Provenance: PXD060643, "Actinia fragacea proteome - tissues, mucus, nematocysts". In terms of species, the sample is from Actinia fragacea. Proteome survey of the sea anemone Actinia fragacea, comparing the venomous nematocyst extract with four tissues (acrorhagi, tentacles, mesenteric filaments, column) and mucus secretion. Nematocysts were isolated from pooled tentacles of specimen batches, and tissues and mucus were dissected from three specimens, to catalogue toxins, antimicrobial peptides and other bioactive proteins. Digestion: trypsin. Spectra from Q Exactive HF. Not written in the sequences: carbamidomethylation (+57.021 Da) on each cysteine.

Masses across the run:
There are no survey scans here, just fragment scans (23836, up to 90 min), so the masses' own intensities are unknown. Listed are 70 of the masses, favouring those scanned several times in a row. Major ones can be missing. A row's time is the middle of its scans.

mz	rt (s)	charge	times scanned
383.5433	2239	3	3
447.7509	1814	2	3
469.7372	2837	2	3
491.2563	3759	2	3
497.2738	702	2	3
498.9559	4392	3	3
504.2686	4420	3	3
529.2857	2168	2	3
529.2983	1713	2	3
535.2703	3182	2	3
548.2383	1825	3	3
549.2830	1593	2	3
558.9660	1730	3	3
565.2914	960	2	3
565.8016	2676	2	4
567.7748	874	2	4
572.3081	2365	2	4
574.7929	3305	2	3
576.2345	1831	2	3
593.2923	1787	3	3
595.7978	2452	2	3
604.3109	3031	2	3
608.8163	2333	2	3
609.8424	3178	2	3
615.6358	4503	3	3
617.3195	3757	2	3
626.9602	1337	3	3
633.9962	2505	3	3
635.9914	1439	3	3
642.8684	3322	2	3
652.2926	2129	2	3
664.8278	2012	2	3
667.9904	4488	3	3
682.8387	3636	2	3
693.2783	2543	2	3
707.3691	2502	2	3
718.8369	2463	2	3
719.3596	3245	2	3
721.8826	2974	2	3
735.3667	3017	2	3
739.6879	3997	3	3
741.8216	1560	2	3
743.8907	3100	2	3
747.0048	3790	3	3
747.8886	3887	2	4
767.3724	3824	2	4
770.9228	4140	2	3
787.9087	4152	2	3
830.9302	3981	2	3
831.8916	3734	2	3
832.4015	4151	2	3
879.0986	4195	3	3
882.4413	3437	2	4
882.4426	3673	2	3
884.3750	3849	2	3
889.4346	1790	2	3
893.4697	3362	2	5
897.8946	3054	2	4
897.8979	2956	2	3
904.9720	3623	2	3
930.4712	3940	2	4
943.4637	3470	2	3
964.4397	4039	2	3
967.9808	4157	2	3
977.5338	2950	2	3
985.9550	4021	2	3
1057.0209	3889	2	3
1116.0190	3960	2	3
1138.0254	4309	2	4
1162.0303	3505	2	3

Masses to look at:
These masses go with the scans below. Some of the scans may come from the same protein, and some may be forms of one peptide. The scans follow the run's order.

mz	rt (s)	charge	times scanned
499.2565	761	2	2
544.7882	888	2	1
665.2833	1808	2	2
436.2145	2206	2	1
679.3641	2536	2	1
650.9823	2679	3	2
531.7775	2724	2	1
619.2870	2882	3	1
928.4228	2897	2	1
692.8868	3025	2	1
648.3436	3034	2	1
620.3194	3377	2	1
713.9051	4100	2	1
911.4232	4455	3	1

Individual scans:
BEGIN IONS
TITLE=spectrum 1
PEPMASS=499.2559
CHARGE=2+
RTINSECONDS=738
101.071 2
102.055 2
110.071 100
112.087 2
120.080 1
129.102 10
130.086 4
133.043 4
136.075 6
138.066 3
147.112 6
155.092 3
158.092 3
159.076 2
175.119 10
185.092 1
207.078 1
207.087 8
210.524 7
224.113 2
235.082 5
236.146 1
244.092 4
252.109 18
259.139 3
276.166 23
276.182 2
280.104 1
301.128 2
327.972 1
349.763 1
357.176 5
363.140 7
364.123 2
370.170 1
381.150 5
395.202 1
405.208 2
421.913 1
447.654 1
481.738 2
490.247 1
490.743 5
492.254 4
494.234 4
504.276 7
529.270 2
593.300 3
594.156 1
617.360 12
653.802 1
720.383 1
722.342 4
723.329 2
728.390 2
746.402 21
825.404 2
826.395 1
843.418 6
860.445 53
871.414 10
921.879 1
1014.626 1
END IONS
Likeliest peptide: HNELVETR 0.99
Marked peaks:
y1: 175.12
y2: 276.17
y3: 405.21
y4: 504.28
y5: 617.36
y6: 746.40
y7: 860.45
b2: 252.11
b3: 381.15
b4: 494.23
b5: 593.30
b6: 722.34
y1-NH3: 158.09
y2-NH3: 259.14
y6-H2O: 728.39
y7-NH3: 843.42
b2-NH3: 235.08
b3-H2O: 363.14
b3-NH3: 364.12
a2: 224.11
parent-H2O(2+): 490.25
parent-NH3(2+): 490.74
internal NE: 244.09
internal NEL: 357.18
imm E: 102.06
imm H: 110.07
imm R-NH3: 112.09

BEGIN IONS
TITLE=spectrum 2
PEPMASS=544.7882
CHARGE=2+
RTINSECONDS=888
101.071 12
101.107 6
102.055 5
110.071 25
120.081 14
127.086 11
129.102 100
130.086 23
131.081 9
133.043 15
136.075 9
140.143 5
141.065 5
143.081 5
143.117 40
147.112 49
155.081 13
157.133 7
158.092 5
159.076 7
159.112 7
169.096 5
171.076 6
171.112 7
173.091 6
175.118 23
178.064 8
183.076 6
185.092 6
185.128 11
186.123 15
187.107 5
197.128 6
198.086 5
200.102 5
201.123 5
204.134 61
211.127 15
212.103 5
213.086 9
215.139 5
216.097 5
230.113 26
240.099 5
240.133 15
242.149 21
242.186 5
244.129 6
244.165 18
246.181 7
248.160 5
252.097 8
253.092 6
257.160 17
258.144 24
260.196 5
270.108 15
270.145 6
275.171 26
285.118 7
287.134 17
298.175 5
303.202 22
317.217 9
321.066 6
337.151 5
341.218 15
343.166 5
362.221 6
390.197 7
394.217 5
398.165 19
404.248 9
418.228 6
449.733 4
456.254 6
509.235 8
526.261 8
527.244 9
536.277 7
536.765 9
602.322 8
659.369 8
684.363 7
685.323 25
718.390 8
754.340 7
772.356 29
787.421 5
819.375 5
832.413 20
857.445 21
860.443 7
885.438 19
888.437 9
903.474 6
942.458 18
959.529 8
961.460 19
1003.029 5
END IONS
Likeliest peptide: REGLNDSIGK 0.99
Marked peaks:
y1: 147.11
y2: 204.13
y3: 317.22
y4: 404.25
b4: 456.25
b6: 685.32
b7: 772.36
b8: 885.44
b9: 942.46
y1-H2O: 129.10
y1-NH3: 130.09
y2-H2O: 186.12
y2-NH3: 187.11
b7-H2O: 754.34
a8: 857.45
parent-NH3(2+): 536.28
internal SIG-H2O: 240.13
internal SIG: 258.14
imm K: 101.11
imm E: 102.06

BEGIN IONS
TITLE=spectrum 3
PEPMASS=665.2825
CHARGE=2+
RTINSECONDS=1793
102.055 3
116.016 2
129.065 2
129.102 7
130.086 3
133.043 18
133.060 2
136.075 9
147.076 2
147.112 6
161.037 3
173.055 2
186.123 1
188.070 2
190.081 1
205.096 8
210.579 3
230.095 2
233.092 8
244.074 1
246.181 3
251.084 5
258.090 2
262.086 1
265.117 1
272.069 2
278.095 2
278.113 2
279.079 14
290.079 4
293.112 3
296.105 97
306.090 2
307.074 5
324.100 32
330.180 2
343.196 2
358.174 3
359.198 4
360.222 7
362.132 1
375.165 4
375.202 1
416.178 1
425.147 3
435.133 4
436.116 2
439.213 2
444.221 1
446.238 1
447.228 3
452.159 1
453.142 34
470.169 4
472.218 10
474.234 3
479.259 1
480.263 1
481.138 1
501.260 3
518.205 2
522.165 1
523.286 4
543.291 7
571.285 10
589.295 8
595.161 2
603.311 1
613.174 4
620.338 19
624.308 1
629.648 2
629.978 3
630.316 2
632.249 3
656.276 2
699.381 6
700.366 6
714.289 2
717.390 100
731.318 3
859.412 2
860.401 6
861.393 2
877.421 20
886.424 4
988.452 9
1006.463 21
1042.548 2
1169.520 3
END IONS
Likeliest peptide: unknown

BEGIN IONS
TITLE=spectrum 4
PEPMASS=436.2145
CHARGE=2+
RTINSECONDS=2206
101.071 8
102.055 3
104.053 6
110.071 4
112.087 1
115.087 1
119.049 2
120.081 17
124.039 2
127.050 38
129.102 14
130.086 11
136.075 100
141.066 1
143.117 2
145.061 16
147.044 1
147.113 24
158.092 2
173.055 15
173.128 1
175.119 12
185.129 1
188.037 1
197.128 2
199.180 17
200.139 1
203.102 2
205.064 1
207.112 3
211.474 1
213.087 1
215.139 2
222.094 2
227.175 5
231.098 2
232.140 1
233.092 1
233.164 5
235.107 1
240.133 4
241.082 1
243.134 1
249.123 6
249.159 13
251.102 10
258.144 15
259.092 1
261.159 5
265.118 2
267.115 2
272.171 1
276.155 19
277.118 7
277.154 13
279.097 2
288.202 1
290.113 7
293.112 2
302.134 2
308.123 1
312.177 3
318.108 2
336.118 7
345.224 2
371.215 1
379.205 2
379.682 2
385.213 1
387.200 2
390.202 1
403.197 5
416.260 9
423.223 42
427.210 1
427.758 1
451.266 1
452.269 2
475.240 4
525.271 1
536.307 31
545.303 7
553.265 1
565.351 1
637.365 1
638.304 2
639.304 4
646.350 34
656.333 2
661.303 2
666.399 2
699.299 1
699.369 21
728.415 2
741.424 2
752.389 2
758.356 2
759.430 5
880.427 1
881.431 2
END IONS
Likeliest peptide: GDYLFEK 0.98
Marked peaks:
y1: 147.11
y2: 276.16
y3: 423.22
y4: 536.31
y5: 699.37
b2: 173.06
b3: 336.12
y1-H2O: 129.10
y1-NH3: 130.09
y2-H2O: 258.14
b3-H2O: 318.11
a2: 145.06
a3: 308.12
parent-H2O(2+): 427.21
internal LF-CO: 233.16
internal FE-CO: 249.12
internal YL-CO: 249.16
internal DY-CO: 251.10
internal LF: 261.16
internal FE: 277.12
internal YL: 277.15
internal DY: 279.10
internal LFE: 390.20
internal YLFE: 553.27
imm E: 102.06
imm F: 120.08
imm Y: 136.08

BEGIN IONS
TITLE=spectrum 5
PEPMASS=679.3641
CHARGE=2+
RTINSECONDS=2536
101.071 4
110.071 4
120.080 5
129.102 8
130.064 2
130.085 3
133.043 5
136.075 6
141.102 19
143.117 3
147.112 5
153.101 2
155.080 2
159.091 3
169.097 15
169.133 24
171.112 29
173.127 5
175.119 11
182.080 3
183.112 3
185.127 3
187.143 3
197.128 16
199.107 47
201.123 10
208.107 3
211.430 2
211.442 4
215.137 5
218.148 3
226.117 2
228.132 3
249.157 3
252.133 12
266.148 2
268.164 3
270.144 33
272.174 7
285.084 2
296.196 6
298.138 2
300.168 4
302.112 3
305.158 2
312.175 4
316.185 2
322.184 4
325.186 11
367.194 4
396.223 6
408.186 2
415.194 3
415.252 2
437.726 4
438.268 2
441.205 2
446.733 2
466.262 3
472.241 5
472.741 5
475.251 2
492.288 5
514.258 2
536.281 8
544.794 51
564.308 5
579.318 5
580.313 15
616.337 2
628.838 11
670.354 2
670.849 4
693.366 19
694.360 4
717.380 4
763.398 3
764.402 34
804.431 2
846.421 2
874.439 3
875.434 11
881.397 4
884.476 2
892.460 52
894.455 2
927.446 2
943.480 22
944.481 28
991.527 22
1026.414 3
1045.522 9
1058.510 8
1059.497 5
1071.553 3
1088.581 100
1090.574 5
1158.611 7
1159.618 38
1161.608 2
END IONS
Likeliest peptide: TPAPVQANSGLFR 0.99
Marked peaks:
y1: 175.12
y2: 322.18
y4: 492.29
y5: 579.32
y6: 693.37
y7: 764.40
y8: 892.46
y8(2+): 446.73
y9: 991.53
y10: 1088.58
y10(2+): 544.79
y11: 1159.62
y11(2+): 580.31
y12(2+): 628.84
b2: 199.11
b3: 270.14
b4: 367.19
b5: 466.26
y2-NH3: 305.16
y8-NH3: 875.43
y8-H2O(2+): 437.73
y10-NH3: 1071.55
y10-NH3(2+): 536.28
b3-H2O: 252.13
a2: 171.11
a5: 438.27
parent-H2O(2+): 670.35
parent-NH3(2+): 670.85
internal PA-CO: 141.10
internal PA: 169.10
internal PV-CO: 169.13
internal PV: 197.13
internal VQ: 228.13
internal PAP: 266.15
internal APV: 268.16
internal PVQ: 325.19
internal APVQ: 396.22
internal PAPVQA: 564.31
imm Q: 101.07
imm F: 120.08

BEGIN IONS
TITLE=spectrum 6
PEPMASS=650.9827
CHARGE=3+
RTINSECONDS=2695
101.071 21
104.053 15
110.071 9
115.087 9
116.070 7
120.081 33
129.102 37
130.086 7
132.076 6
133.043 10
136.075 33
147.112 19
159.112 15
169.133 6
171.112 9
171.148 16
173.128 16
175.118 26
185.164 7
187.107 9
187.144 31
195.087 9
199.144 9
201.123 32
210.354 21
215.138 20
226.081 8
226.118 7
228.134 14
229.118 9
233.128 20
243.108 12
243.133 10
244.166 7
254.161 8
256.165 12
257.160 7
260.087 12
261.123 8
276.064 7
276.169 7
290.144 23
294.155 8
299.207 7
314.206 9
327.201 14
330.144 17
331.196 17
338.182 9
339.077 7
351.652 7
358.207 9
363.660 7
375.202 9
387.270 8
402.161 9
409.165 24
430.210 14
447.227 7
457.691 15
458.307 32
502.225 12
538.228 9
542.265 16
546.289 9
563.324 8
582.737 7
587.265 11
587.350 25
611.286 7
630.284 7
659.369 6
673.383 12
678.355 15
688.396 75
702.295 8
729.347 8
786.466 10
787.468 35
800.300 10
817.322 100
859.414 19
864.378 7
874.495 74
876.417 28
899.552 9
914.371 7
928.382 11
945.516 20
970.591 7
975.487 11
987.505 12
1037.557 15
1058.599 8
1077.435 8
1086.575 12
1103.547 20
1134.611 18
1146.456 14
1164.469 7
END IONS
Likeliest peptide: RPSSNCDPYSVTEAIVR 0.99
Marked peaks:
y1: 175.12
y3: 387.27
y4: 458.31
y5: 587.35
y6: 688.40
y7: 787.47
y8: 874.50
y9: 1037.56
y10: 1134.61
b2: 254.16
b5: 542.27
b6: 702.30
b6(2+): 351.65
b7: 817.32
b7(2+): 409.17
b8: 914.37
b8(2+): 457.69
b9: 1077.44
b10: 1164.47
b10(2+): 582.74
y2-NH3: 257.16
b7-NH3: 800.30
b10-H2O: 1146.46
imm C(cam): 133.04
imm Y: 136.08

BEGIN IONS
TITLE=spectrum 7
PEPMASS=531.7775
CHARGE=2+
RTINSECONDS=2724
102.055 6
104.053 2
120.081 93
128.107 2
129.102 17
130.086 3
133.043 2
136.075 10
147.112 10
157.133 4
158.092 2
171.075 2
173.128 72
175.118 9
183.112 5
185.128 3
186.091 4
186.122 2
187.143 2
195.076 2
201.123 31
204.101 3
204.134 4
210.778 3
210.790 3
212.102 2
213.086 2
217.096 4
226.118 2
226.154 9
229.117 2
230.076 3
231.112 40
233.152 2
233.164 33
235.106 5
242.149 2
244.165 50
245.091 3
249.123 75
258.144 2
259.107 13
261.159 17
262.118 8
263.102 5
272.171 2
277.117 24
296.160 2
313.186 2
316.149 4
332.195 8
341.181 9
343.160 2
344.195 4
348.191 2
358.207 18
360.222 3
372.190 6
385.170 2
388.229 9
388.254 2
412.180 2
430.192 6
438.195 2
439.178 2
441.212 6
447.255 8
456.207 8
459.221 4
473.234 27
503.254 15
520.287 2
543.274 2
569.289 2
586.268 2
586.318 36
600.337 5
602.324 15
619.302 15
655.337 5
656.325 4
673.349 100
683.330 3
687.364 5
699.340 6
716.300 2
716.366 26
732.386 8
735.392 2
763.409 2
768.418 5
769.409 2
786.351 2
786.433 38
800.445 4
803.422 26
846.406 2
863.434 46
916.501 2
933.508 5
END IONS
Likeliest peptide: EFLSLDNPK 0.99
Marked peaks:
y1: 147.11
y2: 244.17
y3: 358.21
y4: 473.23
y5: 586.32
y6: 673.35
y7: 786.43
y8: 933.51
b2: 277.12
y1-H2O: 129.10
y1-NH3: 130.09
y2-H2O: 226.15
y3-NH3: 341.18
y4-NH3: 456.21
y5-NH3: 569.29
y6-H2O: 655.34
y6-NH3: 656.33
y7-H2O: 768.42
y7-NH3: 769.41
b2-H2O: 259.11
b3-H2O: 372.19
b4-H2O: 459.22
a1: 102.06
a2: 249.12
internal LS-CO: 173.13
internal LS-H2O: 183.11
internal LS: 201.12
internal NP: 212.10
internal LD: 229.12
internal DN: 230.08
internal FL-CO: 233.16
internal FL: 261.16
internal SLD: 316.15
internal LDN: 343.16
internal FLS: 348.19
internal SLDN: 430.19
imm F: 120.08

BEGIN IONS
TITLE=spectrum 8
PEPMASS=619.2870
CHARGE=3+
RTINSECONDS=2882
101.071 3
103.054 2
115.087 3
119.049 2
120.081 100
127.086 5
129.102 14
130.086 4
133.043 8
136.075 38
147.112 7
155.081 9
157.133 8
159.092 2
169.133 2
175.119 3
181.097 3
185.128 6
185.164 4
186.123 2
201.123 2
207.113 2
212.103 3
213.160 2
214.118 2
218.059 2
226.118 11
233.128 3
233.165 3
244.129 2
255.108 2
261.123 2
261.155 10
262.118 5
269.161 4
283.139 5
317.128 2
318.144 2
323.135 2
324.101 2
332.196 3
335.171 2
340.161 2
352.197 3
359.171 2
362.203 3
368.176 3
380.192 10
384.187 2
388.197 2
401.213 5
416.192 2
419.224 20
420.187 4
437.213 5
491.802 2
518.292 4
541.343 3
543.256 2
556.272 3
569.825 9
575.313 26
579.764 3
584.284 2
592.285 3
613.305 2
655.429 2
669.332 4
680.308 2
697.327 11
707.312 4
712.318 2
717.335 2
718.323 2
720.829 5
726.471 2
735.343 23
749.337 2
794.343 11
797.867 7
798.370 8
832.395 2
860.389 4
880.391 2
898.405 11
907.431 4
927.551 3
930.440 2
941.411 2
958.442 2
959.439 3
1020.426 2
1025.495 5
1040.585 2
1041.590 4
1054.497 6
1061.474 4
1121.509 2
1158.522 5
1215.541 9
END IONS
Likeliest peptide: GGFPGPQGPYYCGVGTNK 0.99
Marked peaks:
y1: 147.11
y2: 261.16
y3: 362.20
y4: 419.22
y5: 518.29
y6: 575.31
y7: 735.34
y7(2+): 368.18
y8: 898.41
y9: 1061.47
y10: 1158.52
y10(2+): 579.76
y11: 1215.54
y13(2+): 720.83
y14(2+): 749.34
y15(2+): 797.87
b3: 262.12
b4: 359.17
b5: 416.19
b10: 958.44
b11: 1121.51
y1-H2O: 129.10
y1-NH3: 130.09
y2-NH3: 244.13
y4-H2O: 401.21
y7-H2O: 717.34
y7-NH3: 718.32
y8-H2O: 880.39
y13-NH3(2+): 712.32
b8-H2O: 680.31
b10-NH3: 941.41
a5: 388.20
a10: 930.44
internal PG-CO: 127.09
internal PG: 155.08
internal GVG: 214.12
internal CG: 218.06
internal PQ: 226.12
internal PY-CO: 233.13
internal PY: 261.12
internal GPQ: 283.14
internal CGV: 317.13
internal GPY: 318.14
internal YC: 324.10
internal GPQG: 340.16
internal PGPQ: 380.19
internal PGPQG: 437.21
internal PQGPY: 543.26
imm Q: 101.07
imm F: 120.08
imm C(cam): 133.04
imm Y: 136.08
y15(2+) 13C: 798.37
b10 13C: 959.44

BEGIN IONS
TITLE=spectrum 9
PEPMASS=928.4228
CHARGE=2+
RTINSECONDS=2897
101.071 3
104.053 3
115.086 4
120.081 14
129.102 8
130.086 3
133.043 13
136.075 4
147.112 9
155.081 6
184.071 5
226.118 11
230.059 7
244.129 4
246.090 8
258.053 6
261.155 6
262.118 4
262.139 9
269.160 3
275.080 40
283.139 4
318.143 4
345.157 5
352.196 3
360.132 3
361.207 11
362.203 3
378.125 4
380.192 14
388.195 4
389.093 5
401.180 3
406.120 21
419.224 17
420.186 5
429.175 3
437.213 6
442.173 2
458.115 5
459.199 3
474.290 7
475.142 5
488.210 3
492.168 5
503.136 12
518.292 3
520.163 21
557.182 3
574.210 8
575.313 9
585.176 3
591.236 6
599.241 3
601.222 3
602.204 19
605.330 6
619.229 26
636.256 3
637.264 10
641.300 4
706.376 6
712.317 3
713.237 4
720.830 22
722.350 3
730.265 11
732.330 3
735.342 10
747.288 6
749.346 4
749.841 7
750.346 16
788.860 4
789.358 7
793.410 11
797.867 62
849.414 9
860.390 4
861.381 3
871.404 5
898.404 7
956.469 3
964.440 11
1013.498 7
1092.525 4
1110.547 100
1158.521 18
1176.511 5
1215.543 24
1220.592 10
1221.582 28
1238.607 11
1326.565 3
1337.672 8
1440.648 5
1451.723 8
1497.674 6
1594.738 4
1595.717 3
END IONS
The same neutral mass as scan 8, in a different charge state and at about the same time. The peaks in common include scan 8's y6, y7, y8, y10, y11, y13(2+), y14(2+) and y15(2+).
Likeliest peptide: GGFPGPQGPYYCGVGTNK 0.99
Marked peaks:
y1: 147.11
y2: 261.16
y3: 362.20
y4: 419.22
y5: 518.29
y6: 575.31
y7: 735.34
y8: 898.40
y10: 1158.52
y11: 1215.54
y13: 1440.65
y13(2+): 720.83
y14: 1497.67
y14(2+): 749.35
y15: 1594.74
y15(2+): 797.87
y16(2+): 871.40
b3: 262.12
b7: 641.30
y1-H2O: 129.10
y1-NH3: 130.09
y2-NH3: 244.13
y12-NH3: 1326.57
y13-NH3(2+): 712.32
y15-H2O(2+): 788.86
y15-NH3(2+): 789.36
internal GPQ: 283.14
internal GPY: 318.14
internal PGPQ: 380.19
internal PGPQG: 437.21
imm Q: 101.07
imm F: 120.08
imm C(cam): 133.04
imm Y: 136.08
y14(2+) 13C: 749.84

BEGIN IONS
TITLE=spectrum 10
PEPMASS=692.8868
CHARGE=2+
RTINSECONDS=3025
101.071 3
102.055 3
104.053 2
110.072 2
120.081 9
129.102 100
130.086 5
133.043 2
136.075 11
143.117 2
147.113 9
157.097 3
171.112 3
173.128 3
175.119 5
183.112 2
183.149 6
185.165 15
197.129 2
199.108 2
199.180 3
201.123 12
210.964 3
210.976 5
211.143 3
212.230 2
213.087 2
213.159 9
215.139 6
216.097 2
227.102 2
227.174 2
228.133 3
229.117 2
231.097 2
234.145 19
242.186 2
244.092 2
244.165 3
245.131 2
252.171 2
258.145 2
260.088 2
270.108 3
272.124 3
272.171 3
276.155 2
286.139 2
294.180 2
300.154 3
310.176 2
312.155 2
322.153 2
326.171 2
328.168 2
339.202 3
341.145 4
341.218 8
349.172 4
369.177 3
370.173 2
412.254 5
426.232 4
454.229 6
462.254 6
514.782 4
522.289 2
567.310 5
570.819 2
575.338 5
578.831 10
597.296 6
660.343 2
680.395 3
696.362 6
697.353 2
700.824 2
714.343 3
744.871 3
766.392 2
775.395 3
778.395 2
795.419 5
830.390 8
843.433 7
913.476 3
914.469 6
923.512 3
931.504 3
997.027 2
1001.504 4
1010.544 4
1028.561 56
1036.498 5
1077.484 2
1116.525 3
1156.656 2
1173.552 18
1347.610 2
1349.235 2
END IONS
Likeliest peptide: DLKPENILLDSK 0.99
Marked peaks:
y1: 147.11
y2: 234.15
y3: 349.17
y4: 462.25
y5: 575.34
y8: 931.50
y9: 1028.56
y9(2+): 514.78
y10: 1156.66
y10(2+): 578.83
b2: 229.12
b6: 697.35
b8: 923.51
y1-H2O: 129.10
y1-NH3: 130.09
y9-H2O: 1010.54
b3-H2O: 339.20
b10-H2O(2+): 567.31
a2: 201.12
internal PEN: 341.15
internal NIL: 341.22
internal PENI: 454.23
internal PENILL: 680.40
imm E: 102.06

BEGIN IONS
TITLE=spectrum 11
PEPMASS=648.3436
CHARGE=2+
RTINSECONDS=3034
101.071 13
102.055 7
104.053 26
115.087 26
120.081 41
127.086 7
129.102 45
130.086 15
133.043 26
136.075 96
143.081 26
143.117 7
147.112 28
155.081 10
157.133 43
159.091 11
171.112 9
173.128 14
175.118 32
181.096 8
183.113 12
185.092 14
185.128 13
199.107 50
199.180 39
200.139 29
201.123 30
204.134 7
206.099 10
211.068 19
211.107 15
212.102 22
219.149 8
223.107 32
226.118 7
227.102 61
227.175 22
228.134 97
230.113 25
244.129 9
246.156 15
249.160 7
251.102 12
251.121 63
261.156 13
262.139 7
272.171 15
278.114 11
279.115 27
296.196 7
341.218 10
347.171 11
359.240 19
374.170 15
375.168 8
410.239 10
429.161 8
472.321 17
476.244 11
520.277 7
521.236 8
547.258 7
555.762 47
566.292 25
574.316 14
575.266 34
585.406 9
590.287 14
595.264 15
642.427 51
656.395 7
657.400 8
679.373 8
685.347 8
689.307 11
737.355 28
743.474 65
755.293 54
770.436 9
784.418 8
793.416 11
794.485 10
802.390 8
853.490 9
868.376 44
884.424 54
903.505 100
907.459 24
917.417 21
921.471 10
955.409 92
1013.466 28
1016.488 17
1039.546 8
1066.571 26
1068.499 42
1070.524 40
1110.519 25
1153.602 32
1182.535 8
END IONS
Likeliest peptide: not identified
Part of the spectrum fits: ALPEFFNSQNK (2+, m/z 647.83): y1 147.11, b2 185.13, y2 261.16, y4 476.24, y5 590.29, y6 737.36, y7 884.42, y8 1013.47, y9 1110.52

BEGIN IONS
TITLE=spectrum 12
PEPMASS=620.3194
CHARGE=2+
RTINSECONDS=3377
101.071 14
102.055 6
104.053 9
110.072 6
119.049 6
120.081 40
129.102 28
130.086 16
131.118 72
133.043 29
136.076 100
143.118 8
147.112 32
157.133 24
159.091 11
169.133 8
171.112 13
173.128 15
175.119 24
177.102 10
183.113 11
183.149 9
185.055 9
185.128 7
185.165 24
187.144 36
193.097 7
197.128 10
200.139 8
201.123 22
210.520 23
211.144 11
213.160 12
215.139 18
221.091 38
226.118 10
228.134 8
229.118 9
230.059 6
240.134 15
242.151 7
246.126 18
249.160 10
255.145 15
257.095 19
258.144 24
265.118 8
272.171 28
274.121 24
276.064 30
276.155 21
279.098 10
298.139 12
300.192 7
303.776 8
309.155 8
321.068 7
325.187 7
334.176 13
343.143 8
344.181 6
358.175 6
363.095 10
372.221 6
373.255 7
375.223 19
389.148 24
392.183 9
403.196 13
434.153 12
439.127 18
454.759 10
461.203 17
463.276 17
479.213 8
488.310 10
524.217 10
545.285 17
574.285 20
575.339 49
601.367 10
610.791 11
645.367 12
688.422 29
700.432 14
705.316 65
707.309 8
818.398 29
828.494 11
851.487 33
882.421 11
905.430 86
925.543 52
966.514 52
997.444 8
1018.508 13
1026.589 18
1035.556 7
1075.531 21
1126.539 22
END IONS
Likeliest peptide: LCDYISLVEK 0.99
Marked peaks:
y1: 147.11
y2: 276.16
y3: 375.22
y4: 488.31
y5: 575.34
y6: 688.42
y7: 851.49
y8: 966.51
y9: 1126.54
b2: 274.12
b3: 389.15
y1-H2O: 129.10
y1-NH3: 130.09
y2-H2O: 258.14
a2: 246.13
internal SLV: 300.19
internal DYI: 392.18
internal CDY: 439.13
internal DYIS: 479.21
imm E: 102.06
imm C(cam): 133.04
imm Y: 136.08
Another precursor seems to contribute: TITPQVLDVVR (2+, m/z 620.87): y1 175.12, b2 215.14, y3 373.26, y5 601.37, y6 700.43, y7 828.49, y8 925.54, y9 1026.59

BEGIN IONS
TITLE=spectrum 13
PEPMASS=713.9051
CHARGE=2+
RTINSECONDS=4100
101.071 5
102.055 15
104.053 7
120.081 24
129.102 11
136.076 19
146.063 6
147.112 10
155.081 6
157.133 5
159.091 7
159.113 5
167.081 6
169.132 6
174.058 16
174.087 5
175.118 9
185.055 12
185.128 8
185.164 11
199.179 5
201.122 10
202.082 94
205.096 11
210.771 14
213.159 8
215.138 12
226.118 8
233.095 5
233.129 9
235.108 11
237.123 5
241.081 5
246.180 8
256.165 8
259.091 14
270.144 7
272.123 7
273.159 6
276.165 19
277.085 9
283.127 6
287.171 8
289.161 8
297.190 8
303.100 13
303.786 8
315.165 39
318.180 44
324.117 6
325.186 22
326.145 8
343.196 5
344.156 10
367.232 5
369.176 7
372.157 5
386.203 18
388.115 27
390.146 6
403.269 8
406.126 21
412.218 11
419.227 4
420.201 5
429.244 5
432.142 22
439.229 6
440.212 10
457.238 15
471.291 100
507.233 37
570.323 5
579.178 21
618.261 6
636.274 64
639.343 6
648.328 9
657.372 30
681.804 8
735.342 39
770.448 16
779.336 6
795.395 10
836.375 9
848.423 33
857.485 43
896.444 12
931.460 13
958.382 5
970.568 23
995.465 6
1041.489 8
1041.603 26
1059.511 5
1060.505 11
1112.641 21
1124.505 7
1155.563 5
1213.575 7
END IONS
Likeliest peptide: SNIAAISLWPGAVK 0.99
Marked peaks:
y1: 147.11
y2: 246.18
y5: 471.29
y6: 657.37
y8: 857.49
y8(2+): 429.24
y9: 970.57
y10: 1041.60
y11: 1112.64
b2: 202.08
b3: 315.17
b4: 386.20
b5: 457.24
b6: 570.32
y1-H2O: 129.10
b2-NH3: 185.06
b4-NH3: 369.18
b5-H2O: 439.23
b5-NH3: 440.21
b7-H2O: 639.34
a2: 174.09
a3: 287.17
internal PGA: 226.12
internal IAA: 256.17
internal PGAV: 325.19
internal AAIS: 343.20
imm W: 159.09

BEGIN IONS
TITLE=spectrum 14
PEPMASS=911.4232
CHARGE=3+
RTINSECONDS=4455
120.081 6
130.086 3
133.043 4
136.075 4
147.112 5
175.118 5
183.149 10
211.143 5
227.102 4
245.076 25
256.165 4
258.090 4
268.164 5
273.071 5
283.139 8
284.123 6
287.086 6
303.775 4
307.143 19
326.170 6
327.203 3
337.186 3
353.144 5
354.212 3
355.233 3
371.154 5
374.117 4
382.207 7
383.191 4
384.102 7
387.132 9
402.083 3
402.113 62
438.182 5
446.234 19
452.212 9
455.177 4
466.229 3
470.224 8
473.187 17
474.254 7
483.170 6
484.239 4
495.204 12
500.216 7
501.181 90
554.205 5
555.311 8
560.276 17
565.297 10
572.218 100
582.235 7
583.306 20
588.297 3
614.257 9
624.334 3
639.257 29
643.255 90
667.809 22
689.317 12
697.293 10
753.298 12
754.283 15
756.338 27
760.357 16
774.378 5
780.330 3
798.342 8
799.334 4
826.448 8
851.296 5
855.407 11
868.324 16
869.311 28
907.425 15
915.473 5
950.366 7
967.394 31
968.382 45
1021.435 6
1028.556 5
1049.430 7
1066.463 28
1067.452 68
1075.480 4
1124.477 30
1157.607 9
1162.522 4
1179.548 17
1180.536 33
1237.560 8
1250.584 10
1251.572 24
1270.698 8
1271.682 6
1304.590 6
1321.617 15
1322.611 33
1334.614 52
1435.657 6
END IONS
Likeliest peptide: LSGPEVPCELNTTPLGCFAENPSSR 0.99
Marked peaks:
y1: 175.12
y4: 446.23
y5: 560.28
y6: 689.32
y7: 760.36
y8: 907.43
y9: 1067.45
y10: 1124.48
y11: 1237.56
y12: 1334.61
y12(2+): 667.81
y13: 1435.66
y19(2+): 1075.48
b5: 484.24
b6: 583.31
y21-H2O(2+): 1180.54
b4-H2O: 337.19
b5-H2O: 466.23
b6-H2O: 565.30
a6: 555.31
internal PLG: 268.16
internal GPE: 284.12
internal PEV: 326.17
internal SGPE: 371.15
internal GPEV: 383.19
internal PCE: 387.13
internal PCEL: 500.22
internal PCELN: 614.26
imm F: 120.08
imm C(cam): 133.04

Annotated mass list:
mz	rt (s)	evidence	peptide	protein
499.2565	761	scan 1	HNELVETR	Band 4.1-like protein 1 isoform X1 (A0A6P8IC53)
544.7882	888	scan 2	REGLNDSIGK	Serine/threonine-protein kinase Sgk1-like isoform X1 (A0A6P8HQR3)
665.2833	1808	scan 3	unknown	-
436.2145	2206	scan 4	GDYLFEK	Band 4.1-like protein 1 isoform X1 (A0A6P8IC53)
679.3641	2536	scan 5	TPAPVQANSGLFR	Band 4.1-like protein 1 isoform X1 (A0A6P8IC53)
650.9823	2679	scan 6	RPSSNCDPYSVTEAIVR	Glutamine synthetase (A0A6P8II22)
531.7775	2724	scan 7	EFLSLDNPK	Serine/threonine-protein kinase Sgk1-like isoform X1 (A0A6P8HQR3)
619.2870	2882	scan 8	GGFPGPQGPYYCGVGTNK	Glutamine synthetase (A0A6P8II22)
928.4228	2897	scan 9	GGFPGPQGPYYCGVGTNK	Glutamine synthetase (A0A6P8II22)
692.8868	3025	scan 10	DLKPENILLDSK	Serine/threonine-protein kinase Sgk1-like isoform X1 (A0A6P8HQR3)
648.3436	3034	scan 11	unknown	-
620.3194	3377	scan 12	LCDYISLVEK	Band 4.1-like protein 1 isoform X1 (A0A6P8IC53)
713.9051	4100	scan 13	SNIAAISLWPGAVK	Dehydrogenase/reductase SDR family member 1-like (A0A6P8IZ65)
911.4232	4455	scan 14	LSGPEVPCELNTTPLGCFAENPSSR	Uncharacterized protein LOC116287487 isoform X1 (A0A6P8H3J9)

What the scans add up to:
- Scans 1, 4, 5 and 12: 4 peptides of Band 4.1-like protein 1 isoform X1 (LOC116298809, A0A6P8IC53, Actinia tenebrosa). These scans cover residues 30-46, 292-304 and 321-328 of its 439 residues.
- Scans 2, 7 and 10: 3 peptides of Serine/threonine-protein kinase Sgk1-like isoform X1 (LOC116294059, A0A6P8HQR3, Actinia tenebrosa). These scans cover residues 85-94, 109-117 and 284-295 of its 496 residues.
- Scans 6, 8 and 9: 2 peptides of Glutamine synthetase (LOC116301296, A0A6P8II22, Actinia tenebrosa). These scans cover residues 156-173 and 345-361 of its 369 residues.